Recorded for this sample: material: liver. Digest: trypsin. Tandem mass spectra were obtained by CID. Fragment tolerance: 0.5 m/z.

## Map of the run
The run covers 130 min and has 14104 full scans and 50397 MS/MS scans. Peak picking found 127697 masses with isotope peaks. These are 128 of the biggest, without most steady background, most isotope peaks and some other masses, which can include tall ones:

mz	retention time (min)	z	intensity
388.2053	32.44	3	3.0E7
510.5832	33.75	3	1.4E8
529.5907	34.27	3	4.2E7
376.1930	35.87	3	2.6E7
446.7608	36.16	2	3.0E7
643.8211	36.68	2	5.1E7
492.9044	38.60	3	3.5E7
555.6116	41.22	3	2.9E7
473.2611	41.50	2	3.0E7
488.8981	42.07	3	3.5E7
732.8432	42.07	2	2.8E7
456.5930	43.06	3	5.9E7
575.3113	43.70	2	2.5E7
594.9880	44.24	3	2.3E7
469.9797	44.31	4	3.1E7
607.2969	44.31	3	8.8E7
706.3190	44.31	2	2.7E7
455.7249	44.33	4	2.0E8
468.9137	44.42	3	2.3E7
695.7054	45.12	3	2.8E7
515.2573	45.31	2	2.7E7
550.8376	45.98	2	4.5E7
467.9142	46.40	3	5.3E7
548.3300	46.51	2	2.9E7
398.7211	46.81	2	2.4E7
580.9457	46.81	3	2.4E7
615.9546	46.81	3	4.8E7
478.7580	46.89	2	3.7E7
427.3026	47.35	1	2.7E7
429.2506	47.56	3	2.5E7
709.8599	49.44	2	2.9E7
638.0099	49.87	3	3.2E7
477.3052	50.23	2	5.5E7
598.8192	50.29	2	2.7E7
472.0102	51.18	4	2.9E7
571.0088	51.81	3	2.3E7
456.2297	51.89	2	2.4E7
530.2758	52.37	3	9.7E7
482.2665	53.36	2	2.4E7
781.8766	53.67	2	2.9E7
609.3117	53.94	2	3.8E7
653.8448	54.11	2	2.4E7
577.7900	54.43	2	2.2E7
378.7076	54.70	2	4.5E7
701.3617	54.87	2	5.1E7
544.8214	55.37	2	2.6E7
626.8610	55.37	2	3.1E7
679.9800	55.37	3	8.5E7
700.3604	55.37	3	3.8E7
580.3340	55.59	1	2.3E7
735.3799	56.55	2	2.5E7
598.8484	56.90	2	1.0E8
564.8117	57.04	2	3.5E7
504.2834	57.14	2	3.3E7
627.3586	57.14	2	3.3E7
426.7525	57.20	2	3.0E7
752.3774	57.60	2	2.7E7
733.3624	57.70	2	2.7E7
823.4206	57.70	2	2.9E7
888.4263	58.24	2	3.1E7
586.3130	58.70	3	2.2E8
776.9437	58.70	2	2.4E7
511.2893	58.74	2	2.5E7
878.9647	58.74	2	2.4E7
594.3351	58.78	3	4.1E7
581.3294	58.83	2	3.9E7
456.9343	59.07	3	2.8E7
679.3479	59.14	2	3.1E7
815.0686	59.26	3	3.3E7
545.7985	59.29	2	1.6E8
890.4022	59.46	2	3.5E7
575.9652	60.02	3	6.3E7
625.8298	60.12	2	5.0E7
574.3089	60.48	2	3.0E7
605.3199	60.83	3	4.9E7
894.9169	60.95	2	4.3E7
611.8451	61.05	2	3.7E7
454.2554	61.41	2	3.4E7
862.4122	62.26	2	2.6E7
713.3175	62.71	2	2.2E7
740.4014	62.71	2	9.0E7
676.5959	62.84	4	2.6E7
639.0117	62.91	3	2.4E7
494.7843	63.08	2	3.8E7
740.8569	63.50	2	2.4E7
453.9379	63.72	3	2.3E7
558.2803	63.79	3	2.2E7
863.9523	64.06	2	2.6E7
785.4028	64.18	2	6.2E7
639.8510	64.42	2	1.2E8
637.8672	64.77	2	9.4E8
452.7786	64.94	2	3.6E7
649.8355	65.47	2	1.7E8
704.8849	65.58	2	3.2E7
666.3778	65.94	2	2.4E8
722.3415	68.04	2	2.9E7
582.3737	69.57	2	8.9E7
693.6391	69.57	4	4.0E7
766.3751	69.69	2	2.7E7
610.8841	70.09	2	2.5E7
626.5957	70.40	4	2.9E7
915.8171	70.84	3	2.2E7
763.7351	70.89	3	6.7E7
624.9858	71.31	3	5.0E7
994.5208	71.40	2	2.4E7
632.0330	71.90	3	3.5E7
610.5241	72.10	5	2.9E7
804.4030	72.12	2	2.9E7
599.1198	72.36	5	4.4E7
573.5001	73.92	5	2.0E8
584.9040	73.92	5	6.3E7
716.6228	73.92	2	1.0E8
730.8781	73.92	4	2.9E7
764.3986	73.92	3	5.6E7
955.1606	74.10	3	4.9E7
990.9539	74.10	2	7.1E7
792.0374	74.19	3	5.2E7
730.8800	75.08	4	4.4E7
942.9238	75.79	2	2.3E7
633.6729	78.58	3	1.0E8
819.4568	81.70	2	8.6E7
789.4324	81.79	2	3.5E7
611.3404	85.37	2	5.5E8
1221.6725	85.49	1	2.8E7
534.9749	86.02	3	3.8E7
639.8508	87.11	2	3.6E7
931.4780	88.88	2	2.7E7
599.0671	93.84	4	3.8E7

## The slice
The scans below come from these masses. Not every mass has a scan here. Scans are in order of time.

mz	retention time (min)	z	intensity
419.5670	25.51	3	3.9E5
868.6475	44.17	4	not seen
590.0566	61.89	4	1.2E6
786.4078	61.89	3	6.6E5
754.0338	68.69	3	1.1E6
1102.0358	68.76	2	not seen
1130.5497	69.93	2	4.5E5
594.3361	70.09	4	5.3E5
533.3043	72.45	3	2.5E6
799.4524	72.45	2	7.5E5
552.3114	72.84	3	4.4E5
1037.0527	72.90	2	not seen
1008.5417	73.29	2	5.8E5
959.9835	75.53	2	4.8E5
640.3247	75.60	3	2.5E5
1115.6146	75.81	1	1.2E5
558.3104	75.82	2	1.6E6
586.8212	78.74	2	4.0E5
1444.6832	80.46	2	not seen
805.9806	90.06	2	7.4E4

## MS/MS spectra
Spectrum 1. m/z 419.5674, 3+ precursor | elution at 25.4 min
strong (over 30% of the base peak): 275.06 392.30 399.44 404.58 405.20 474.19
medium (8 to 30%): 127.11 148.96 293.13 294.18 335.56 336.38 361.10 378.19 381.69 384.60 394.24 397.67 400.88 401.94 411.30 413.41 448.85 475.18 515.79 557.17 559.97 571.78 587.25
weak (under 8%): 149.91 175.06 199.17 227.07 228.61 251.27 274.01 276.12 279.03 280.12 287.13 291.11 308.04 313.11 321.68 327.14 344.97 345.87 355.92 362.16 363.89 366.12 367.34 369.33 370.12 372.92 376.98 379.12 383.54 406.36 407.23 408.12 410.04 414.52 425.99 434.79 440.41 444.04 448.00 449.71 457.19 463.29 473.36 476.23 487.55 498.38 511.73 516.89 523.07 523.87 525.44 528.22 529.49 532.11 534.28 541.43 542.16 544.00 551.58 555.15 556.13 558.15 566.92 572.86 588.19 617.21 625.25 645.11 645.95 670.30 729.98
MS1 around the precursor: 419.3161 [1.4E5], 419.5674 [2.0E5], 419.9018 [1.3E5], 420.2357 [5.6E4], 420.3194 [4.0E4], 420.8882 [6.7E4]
Annotated peaks:
175.06	y1
361.10	y3
474.19	y4
587.25	y5
571.78	y10++
381.69	y10+++
557.17	b5
670.30	b6
335.56	b6++
392.30	b7++
448.85	b8++
362.16	y3 M+1
475.18	y4 M+1
588.19	y5 M+1
ID: [+57.0215]-GPAHHLLLGER (confidence 65%); alternatively GPAHH[+57.0215]LLLGER (confidence 5%)

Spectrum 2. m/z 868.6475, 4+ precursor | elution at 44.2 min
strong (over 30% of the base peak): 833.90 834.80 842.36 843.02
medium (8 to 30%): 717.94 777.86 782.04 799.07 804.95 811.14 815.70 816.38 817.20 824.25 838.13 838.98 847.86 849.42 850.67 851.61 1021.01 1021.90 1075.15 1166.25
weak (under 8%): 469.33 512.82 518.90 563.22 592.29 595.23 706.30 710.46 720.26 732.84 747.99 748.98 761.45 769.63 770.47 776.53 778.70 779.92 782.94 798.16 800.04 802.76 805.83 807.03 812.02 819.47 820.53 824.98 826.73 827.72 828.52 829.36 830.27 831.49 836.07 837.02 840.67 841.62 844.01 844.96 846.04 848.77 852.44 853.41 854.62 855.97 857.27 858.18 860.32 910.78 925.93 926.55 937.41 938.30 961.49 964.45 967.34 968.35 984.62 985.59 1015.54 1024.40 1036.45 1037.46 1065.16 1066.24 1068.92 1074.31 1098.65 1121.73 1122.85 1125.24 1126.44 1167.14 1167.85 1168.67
Annotated peaks:
592.29	y5
720.26	y6
937.41	y8
1024.40	y9
816.38	b7
938.30	y8 M+1
ID: [+57.0215]-LHNPPTVNYPPNQGQMDLC[+57.0215]ITSGC[+57.0215]QDGLC[+57.0215]K (confidence 30%); alternatively LHNPPTVNYPPNQGQMD[+57.0215]LC[+57.0215]ITSGC[+57.0215]QDGLC[+57.0215]K (confidence 5%)

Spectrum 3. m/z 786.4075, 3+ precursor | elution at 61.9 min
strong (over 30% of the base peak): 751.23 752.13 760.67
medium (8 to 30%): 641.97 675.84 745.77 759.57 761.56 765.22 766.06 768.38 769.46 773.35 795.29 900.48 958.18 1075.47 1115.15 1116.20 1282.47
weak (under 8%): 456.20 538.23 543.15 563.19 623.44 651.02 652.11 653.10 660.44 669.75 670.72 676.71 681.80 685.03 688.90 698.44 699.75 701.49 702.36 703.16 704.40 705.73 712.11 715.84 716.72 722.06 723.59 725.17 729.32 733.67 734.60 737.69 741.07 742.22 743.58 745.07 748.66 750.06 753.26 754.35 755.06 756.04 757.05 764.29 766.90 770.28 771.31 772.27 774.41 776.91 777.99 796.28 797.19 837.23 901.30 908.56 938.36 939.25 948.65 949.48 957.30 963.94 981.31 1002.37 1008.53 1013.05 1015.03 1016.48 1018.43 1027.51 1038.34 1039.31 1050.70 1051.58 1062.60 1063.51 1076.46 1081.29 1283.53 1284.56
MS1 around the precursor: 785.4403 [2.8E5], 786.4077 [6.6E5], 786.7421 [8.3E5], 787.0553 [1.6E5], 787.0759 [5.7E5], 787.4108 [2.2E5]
Annotated peaks:
795.29	y7
1282.47	y12
641.97	y12++
900.48	y17++
1115.15	y21++
938.36	b9
1075.47	b10
773.35	b15-NH3++ or b15-H2O++
796.28	y7 M+1
939.25	b9 M+1
1076.46	b10 M+1
1283.53	y12 M+1
ID: KEADNPGILHPFGSVPFGYGVR (confidence 99%)

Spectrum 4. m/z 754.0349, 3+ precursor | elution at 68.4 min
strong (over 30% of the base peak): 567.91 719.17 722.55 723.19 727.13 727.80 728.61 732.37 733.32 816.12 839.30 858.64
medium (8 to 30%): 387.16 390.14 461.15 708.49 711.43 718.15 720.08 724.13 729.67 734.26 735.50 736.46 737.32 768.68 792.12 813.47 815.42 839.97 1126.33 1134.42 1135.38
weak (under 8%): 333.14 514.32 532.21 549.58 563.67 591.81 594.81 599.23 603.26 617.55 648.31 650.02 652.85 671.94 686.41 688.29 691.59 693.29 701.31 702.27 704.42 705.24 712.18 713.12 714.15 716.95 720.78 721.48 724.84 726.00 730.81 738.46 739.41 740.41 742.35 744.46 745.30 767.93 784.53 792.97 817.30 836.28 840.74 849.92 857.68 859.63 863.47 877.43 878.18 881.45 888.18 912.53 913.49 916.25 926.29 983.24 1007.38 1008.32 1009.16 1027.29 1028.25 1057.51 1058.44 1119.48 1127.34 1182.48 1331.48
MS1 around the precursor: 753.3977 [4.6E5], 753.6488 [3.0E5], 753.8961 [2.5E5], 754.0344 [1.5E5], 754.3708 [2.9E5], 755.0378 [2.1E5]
Annotated peaks:
721.48	y6
1134.42	y10
567.91	y10++
813.47	b7
912.53	b8
1126.33	b10
727.13	b13++
1057.51	b19++
648.31	b6-H2O
913.49	b8 M+1
1127.34	b10 M+1
1135.38	y10 M+1
ID: [+57.0215]-DHGDLAFVDVPNDSSFQIVK (confidence 25%); alternatively DH[+57.0215]GDLAFVDVPNDSSFQIVK (confidence 5%)

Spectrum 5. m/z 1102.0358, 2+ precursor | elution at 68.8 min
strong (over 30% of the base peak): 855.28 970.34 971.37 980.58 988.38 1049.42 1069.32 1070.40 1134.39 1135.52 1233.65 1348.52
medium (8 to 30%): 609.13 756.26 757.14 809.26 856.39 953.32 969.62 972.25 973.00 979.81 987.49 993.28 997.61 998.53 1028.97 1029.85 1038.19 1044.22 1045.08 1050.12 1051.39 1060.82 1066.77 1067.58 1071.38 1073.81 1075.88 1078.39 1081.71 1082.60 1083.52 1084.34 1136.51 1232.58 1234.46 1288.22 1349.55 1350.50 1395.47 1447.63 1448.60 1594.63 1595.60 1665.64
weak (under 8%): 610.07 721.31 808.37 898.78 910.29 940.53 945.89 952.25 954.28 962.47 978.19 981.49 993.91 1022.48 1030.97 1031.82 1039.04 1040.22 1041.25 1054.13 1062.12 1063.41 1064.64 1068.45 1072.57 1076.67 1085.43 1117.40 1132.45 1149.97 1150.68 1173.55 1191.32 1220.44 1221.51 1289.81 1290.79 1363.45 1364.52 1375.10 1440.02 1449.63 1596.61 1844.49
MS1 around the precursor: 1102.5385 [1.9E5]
Annotated peaks:
721.31	y6
808.37	y7
1134.39	y10
1233.65	y11
1348.52	y12
1447.63	y13
1594.63	y14
1665.64	y15
609.13	b6
756.26	b7
855.28	b8
970.34	b9
1069.32	b10
1395.47	b13
1028.97	b19++
1117.40	y10-NH3
952.25	b9-H2O
953.32	b9-NH3
1051.39	b10-H2O
610.07	b6 M+1
757.14	b7 M+1
856.39	b8 M+1
1070.40	b10 M+1
1135.52	y10 M+1
1234.46	y11 M+1
1349.55	y12 M+1
1448.60	y13 M+1
1595.60	y14 M+1
ID: DHGDLAFVDVPNDSSFQIVK (confidence 99%)

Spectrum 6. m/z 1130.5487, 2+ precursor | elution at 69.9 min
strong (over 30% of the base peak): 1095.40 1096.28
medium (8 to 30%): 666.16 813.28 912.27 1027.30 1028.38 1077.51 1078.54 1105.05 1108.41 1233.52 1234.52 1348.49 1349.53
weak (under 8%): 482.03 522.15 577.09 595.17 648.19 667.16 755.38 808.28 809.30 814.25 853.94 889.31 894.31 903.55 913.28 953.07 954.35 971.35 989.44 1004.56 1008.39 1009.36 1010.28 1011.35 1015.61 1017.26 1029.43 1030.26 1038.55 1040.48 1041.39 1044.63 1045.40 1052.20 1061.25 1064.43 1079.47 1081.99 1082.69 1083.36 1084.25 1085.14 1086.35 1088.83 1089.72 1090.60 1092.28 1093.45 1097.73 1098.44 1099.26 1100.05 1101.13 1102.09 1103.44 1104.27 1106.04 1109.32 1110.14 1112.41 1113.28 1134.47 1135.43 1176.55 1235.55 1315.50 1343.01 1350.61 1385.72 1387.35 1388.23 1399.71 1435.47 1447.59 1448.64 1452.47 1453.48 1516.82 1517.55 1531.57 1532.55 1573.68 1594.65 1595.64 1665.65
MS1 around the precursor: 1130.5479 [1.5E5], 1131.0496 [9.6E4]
Relative to scan 5, this peptide measures about 57.03 Da heavier. The peaks in common include scan 5's y7, y10, y11, y12, y13, y14 and y15. Shifted by that mass: scan 5's b6 to 666.16, b7 to 813.28, b8 to 912.27, b9 to 1027.30, b13 to 1452.47.
Annotated peaks:
808.28	y7
1134.47	y10
1233.52	y11
1348.49	y12
1447.59	y13
1594.65	y14
1665.65	y15
482.03	b4
595.17	b5
666.16	b6
813.28	b7
912.27	b8
1027.30	b9
1452.47	b13
577.09	b5-H2O
648.19	b6-H2O
894.31	b8-H2O
1009.36	b9-H2O
1108.41	b10-H2O
1435.47	b13-NH3
667.16	b6 M+1
809.30	y7 M+1
814.25	b7 M+1
913.28	b8 M+1
1028.38	b9 M+1
1109.32	b10-H2O M+1
1135.43	y10 M+1
1234.52	y11 M+1
1349.53	y12 M+1
1448.64	y13 M+1
1453.48	b13 M+1
1595.64	y14 M+1
ID: [+57.0215]-DHGDLAFVDVPNDSSFQIVK (confidence 55%); alternatively D[+57.0215]HGDLAFVDVPNDSSFQIVK (confidence 5%)

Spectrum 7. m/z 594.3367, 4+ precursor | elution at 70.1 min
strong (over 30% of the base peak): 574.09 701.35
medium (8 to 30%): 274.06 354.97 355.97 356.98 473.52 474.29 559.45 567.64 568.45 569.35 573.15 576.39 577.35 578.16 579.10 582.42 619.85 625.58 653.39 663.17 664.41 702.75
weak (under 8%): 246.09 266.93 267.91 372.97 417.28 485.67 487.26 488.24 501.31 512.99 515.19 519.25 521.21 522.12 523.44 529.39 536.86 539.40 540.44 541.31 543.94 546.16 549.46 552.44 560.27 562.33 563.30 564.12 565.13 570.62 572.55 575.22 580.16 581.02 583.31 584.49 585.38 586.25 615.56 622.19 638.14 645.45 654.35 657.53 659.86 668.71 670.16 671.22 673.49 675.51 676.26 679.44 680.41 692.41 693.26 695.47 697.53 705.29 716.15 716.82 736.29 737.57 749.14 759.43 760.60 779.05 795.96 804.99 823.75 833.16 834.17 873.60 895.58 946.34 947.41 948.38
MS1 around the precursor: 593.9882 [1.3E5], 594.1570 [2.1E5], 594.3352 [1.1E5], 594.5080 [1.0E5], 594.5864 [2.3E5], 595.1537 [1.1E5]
Annotated peaks:
653.39	y6
569.35	y11++
625.58	y18+++
701.35	y20+++
274.06	b2
501.31	b4
663.17	y19+++ or y13++
ID: SWNIQALVHSTVGQSLPAPLKK (confidence 99%)

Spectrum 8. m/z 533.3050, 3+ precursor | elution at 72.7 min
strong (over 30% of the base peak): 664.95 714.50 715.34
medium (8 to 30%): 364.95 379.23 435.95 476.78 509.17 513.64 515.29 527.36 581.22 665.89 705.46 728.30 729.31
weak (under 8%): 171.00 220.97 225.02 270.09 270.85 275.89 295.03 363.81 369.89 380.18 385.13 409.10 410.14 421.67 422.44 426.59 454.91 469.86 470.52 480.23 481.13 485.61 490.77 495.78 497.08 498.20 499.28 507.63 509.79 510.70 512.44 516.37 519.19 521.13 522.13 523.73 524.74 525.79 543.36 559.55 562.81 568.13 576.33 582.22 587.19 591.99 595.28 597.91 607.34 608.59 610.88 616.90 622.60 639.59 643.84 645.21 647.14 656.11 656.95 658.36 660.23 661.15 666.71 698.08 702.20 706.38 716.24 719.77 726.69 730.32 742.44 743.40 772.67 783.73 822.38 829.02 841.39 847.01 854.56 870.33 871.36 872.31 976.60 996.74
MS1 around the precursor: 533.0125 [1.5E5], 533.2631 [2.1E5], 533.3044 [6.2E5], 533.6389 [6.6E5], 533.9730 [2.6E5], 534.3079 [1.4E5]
Annotated peaks:
480.23	y4
581.22	y5
728.30	y6
364.95	y6++
841.39	y7
469.86	y8++
607.34	y10++
664.95	y11++
714.50	y12++
476.78	y12+++
171.00	b2
270.09	b3
660.23	b6
379.23	b7++
870.33	b8
435.95	b8++
509.17	b9++
595.28	b11++
705.46	y12-H2O++
527.36	prec-H2O+++
481.13	y4 M+1
582.22	y5 M+1
661.15	b6 M+1
729.31	y6 M+1
ID: GLVDKFPLFTAVYK (confidence 99%)

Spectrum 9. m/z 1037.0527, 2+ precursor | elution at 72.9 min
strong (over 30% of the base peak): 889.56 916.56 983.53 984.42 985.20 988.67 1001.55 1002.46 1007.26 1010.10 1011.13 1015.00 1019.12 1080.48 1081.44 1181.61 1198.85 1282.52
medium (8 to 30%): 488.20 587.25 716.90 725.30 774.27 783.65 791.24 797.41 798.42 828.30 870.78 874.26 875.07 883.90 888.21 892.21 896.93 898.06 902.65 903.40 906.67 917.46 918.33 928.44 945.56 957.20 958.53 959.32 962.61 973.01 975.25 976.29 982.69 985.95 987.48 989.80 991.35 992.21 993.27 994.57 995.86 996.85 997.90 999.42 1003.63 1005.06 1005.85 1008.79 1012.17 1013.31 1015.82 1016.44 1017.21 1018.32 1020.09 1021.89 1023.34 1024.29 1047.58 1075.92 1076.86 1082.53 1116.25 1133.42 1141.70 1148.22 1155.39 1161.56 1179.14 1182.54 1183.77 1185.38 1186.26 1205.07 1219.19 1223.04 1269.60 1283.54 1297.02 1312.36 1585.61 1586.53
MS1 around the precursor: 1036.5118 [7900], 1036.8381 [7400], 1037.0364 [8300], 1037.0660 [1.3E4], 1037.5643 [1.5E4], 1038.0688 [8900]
Annotated peaks:
488.20	y4
587.25	y5
797.41	y7
1023.34	y9
1080.48	y10
1181.61	y11
1282.52	y12
916.56	y19++
973.01	y20++
791.24	b9
892.21	b10
993.27	b11
1585.61	b17
874.26	b10-H2O
975.25	b11-H2O
798.42	y7 M+1
875.07	b10-H2O M+1
976.29	b11-H2O M+1
1024.29	y9 M+1
1081.44	y10 M+1
1182.54	y11 M+1
1283.54	y12 M+1
1586.53	b17 M+1
ID: [+57.0215]-ALGGASGGYTTGPEPLVSLLR (confidence 35%)

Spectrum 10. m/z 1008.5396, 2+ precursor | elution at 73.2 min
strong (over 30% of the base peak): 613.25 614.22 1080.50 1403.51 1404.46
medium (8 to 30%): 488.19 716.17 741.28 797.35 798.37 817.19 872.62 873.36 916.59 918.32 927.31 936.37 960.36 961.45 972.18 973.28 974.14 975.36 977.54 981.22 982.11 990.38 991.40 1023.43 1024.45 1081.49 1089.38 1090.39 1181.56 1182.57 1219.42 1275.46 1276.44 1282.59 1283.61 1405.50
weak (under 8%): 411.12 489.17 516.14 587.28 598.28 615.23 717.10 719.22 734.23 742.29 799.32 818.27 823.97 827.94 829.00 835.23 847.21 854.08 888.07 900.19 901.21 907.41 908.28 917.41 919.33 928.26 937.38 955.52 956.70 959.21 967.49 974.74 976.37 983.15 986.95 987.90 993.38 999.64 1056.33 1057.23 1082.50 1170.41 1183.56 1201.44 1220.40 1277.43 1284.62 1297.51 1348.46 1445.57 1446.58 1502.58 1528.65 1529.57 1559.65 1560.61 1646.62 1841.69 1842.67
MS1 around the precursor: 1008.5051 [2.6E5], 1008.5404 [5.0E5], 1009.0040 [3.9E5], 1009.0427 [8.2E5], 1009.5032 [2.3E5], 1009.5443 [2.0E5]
Annotated peaks:
488.19	y4
587.28	y5
797.35	y7
1023.43	y9
1080.50	y10
1181.56	y11
1282.59	y12
1559.65	y15
823.97	y16++
916.59	y19++
734.23	b9
835.23	b10
936.37	b11
993.38	b12
1219.42	b14
1528.65	b17
1841.69	b20
716.17	b9-H2O
817.19	b10-H2O
918.32	b11-H2O
1201.44	b14-H2O
489.17	y4 M+1
717.10	b9-H2O M+1
818.27	b10-H2O M+1
919.33	b11-H2O M+1
937.38	b11 M+1
1024.45	y9 M+1
1081.49	y10 M+1
1182.57	y11 M+1
1220.40	b14 M+1
1283.61	y12 M+1
1529.57	b17 M+1
1560.61	y15 M+1
1842.67	b20 M+1
ID: ALGGASGGYTTGPEPLVSLLR (confidence 99%)

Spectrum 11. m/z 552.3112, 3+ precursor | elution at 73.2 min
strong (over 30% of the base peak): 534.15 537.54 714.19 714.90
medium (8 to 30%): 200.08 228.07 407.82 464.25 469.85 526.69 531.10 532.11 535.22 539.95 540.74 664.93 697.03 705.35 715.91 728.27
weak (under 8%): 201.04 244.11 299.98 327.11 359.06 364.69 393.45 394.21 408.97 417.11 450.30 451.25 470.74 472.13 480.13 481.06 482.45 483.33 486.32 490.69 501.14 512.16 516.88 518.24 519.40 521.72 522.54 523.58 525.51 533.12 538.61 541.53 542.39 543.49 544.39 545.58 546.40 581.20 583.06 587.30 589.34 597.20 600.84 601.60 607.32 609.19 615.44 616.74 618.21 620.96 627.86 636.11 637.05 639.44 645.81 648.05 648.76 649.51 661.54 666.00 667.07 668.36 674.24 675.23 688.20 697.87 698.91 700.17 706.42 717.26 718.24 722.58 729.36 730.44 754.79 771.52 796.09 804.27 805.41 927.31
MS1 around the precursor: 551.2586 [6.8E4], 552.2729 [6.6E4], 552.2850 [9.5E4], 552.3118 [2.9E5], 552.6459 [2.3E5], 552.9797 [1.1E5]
Against scan 8, this peptide measures about 57.02 Da heavier. Shared peaks include that scan's y6, y8++ and y12++. Shifted by that mass, divided by the ion's charge: scan 8's b2 to 228.07, b3 to 327.11, b7++ to 407.82, b8++ to 464.25, b9++ to 537.54.
Annotated peaks:
728.27	y6
469.85	y8++
714.90	y12++
228.07	b2
327.11	b3
407.82	b7++
464.25	b8++
537.54	b9++
705.35	y12-H2O++
200.08	a2
729.36	y6 M+1
ID: [+57.0215]-GLVDKFPLFTAVYK (confidence 65%)

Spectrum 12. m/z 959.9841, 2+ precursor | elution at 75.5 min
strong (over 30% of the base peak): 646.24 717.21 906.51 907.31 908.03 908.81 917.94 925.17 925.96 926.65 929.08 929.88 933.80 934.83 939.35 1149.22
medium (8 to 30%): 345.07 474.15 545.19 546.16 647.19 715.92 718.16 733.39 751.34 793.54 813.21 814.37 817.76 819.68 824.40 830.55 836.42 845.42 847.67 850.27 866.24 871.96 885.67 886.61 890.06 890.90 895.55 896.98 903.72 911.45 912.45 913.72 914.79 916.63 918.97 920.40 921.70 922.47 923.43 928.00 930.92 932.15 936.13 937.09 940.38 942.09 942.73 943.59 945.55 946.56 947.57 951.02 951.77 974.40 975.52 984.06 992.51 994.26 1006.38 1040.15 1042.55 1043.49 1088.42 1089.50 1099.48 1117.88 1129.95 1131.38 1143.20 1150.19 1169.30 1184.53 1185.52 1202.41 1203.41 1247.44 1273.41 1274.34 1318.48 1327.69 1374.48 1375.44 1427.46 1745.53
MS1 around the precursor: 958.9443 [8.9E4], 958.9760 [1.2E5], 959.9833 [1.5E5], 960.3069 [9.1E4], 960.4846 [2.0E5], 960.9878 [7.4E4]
Annotated peaks:
345.07	y3
474.15	y4
545.19	y5
646.24	y6
717.21	y7
830.55	y8
1088.42	y10
1318.48	y12
916.63	y17++
1089.50	b10
1202.41	b11
1273.41	b12
1374.48	b13
813.21	b8-H2O
1184.53	b11-H2O
951.02	prec-H2O++
718.16	y7 M+1
1185.52	b11-H2O M+1
1203.41	b11 M+1
1274.34	b12 M+1
1375.44	b13 M+1
ID: SSALELTEEELATAEAVR (confidence 99%)

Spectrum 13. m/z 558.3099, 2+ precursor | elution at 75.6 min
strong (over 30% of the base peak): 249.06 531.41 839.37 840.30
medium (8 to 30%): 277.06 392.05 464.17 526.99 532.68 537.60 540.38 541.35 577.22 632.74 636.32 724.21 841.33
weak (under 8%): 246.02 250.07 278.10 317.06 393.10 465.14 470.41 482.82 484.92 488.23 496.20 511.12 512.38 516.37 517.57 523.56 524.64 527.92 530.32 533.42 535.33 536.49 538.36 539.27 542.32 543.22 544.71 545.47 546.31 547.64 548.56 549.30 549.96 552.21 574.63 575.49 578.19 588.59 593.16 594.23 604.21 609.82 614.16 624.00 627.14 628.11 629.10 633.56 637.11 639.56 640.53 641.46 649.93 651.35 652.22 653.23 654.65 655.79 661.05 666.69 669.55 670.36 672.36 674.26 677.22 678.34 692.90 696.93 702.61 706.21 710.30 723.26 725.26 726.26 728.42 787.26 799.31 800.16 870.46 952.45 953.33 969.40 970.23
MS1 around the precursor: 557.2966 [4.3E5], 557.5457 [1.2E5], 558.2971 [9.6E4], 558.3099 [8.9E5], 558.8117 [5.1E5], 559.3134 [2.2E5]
Annotated peaks:
246.02	y2
317.06	y3
464.17	y4
577.22	y5
724.21	y6
839.37	y7
952.45	y8
277.06	b2
392.05	b3
652.22	b5
799.31	b6
969.40	b8
249.06	a2
393.10	b3 M+1
465.14	y4 M+1
578.19	y5 M+1
653.23	b5 M+1
725.26	y6 M+1
840.30	y7 M+1
953.33	y8 M+1
970.23	b8 M+1
ID: YLDFIFAVK (confidence 99%)

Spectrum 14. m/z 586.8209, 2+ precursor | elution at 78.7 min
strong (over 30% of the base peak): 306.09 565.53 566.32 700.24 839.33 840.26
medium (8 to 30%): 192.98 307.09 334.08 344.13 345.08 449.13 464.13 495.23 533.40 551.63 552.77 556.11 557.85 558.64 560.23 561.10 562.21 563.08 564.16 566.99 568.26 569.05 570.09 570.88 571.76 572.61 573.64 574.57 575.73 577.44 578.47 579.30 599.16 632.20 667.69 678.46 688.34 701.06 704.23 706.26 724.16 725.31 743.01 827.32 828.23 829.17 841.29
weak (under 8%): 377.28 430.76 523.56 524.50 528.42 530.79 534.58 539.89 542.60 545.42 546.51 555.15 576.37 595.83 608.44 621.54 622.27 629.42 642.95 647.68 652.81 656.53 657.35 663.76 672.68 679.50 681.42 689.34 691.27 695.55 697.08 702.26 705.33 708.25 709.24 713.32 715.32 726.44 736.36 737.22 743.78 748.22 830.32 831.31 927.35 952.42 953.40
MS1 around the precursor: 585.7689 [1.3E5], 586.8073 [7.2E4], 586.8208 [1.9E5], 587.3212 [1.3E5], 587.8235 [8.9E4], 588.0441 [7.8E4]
Compared with scan 13, the neutral mass is about 57.02 Da heavier. Shared peaks include scan 13's y4, y5, y7 and y8. Moved by the same mass: that scan's b2 to 334.08, b3 to 449.13, b5 to 709.24.
Annotated peaks:
464.13	y4
577.44	y5
839.33	y7
952.42	y8
334.08	b2
449.13	b3
709.24	b5
927.35	b7
560.23	y5-NH3
691.27	b5-H2O
192.98	a1
306.09	a2
840.26	y7 M+1
ID: [+57.0215]-YLDFIFAVK (confidence 80%)

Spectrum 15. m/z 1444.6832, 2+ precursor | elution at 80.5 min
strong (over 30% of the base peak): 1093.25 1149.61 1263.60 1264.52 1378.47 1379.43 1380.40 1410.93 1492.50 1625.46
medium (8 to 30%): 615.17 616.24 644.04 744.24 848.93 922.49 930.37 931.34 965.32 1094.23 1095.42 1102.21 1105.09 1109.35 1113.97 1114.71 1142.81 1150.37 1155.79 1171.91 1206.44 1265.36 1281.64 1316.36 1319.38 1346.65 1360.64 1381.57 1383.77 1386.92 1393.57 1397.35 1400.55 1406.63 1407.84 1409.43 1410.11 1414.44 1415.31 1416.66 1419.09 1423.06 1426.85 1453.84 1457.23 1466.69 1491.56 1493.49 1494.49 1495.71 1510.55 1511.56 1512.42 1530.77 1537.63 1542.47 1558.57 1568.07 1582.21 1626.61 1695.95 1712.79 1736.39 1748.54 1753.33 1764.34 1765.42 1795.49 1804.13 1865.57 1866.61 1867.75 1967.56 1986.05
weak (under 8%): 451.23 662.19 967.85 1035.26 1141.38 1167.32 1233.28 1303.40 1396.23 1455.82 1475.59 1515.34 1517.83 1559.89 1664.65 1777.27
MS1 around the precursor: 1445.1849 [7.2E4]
Annotated peaks:
615.17	y5
744.24	y6
930.37	y7
1093.25	y8
1206.44	y9
1378.47	y11
1491.56	y12
1865.57	y15
1113.97	y18++
1149.61	y19++
662.19	b6
922.49	b8
1397.35	b12
1510.55	b13
1625.46	b14
644.04	b6-H2O
1379.43	b12-H2O
1492.50	b13-H2O
1664.65	b15-H2O
1263.60	y10 or y21++
1094.23	y8 M+1
1380.40	b12-H2O M+1
1493.49	b13-H2O M+1
1511.56	b13 M+1
1626.61	b14 M+1
1866.61	y15 M+1
ID: FNTDIAPYTTC[+57.0215]LIN[+0.9840]GIYWEQNTPR (confidence 98%)

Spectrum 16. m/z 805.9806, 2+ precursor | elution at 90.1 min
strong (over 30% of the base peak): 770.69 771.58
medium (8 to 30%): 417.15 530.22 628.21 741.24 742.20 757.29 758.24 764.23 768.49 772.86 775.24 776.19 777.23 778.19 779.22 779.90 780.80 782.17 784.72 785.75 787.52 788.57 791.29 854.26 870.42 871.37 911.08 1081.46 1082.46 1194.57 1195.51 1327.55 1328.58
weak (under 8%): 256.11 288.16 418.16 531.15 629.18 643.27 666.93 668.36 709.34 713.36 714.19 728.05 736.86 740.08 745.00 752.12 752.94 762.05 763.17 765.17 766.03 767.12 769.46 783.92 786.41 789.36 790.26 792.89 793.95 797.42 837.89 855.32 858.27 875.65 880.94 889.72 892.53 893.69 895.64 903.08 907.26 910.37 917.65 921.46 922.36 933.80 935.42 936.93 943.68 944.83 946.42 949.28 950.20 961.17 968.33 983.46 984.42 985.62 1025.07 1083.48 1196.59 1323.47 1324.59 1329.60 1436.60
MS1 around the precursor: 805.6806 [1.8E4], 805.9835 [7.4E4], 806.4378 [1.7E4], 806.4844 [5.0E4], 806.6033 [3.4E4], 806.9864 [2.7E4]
Annotated peaks:
288.16	y2
417.15	y3
530.22	y4
643.27	y5
757.29	y6
870.42	y7
983.46	y8
1327.55	y11
628.21	b5
741.24	b6
854.26	b7
968.33	b8
1081.46	b9
1194.57	b10
1436.60	b12
256.11	a2
418.16	y3 M+1
531.15	y4 M+1
629.18	b5 M+1
742.20	b6 M+1
758.24	y6 M+1
855.32	b7 M+1
871.37	y7 M+1
984.42	y8 M+1
1082.46	b9 M+1
1195.51	b10 M+1
1328.58	y11 M+1
ID: [+57.0215]-IISQEILNLIELR (confidence 75%)

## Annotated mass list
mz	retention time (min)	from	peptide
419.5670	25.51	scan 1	[+57.0215]-GPAHHLLLGER (uncertain)
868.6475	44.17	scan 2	[+57.0215]-LHNPPTVNYPPNQGQMDLC[+57.0215]ITSGC[+57.0215]QDGLC[+57.0215]K (only a guess)
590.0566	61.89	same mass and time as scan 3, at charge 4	KEADNPGILHPFGSVPFGYGVR
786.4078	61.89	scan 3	KEADNPGILHPFGSVPFGYGVR
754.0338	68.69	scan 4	[+57.0215]-DHGDLAFVDVPNDSSFQIVK (only a guess)
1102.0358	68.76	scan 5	DHGDLAFVDVPNDSSFQIVK
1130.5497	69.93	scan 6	[+57.0215]-DHGDLAFVDVPNDSSFQIVK (uncertain)
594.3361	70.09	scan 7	SWNIQALVHSTVGQSLPAPLKK
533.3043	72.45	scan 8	GLVDKFPLFTAVYK
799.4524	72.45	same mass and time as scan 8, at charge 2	GLVDKFPLFTAVYK
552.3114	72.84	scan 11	[+57.0215]-GLVDKFPLFTAVYK (uncertain)
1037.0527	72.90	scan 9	[+57.0215]-ALGGASGGYTTGPEPLVSLLR (only a guess)
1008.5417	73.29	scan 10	ALGGASGGYTTGPEPLVSLLR
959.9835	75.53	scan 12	SSALELTEEELATAEAVR
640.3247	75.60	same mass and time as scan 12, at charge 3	SSALELTEEELATAEAVR
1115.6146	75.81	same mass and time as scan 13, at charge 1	YLDFIFAVK
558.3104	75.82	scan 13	YLDFIFAVK
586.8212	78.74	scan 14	[+57.0215]-YLDFIFAVK (uncertain)
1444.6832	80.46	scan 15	FNTDIAPYTTC[+57.0215]LIN[+0.9840]GIYWEQNTPR
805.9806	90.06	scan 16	[+57.0215]-IISQEILNLIELR (uncertain)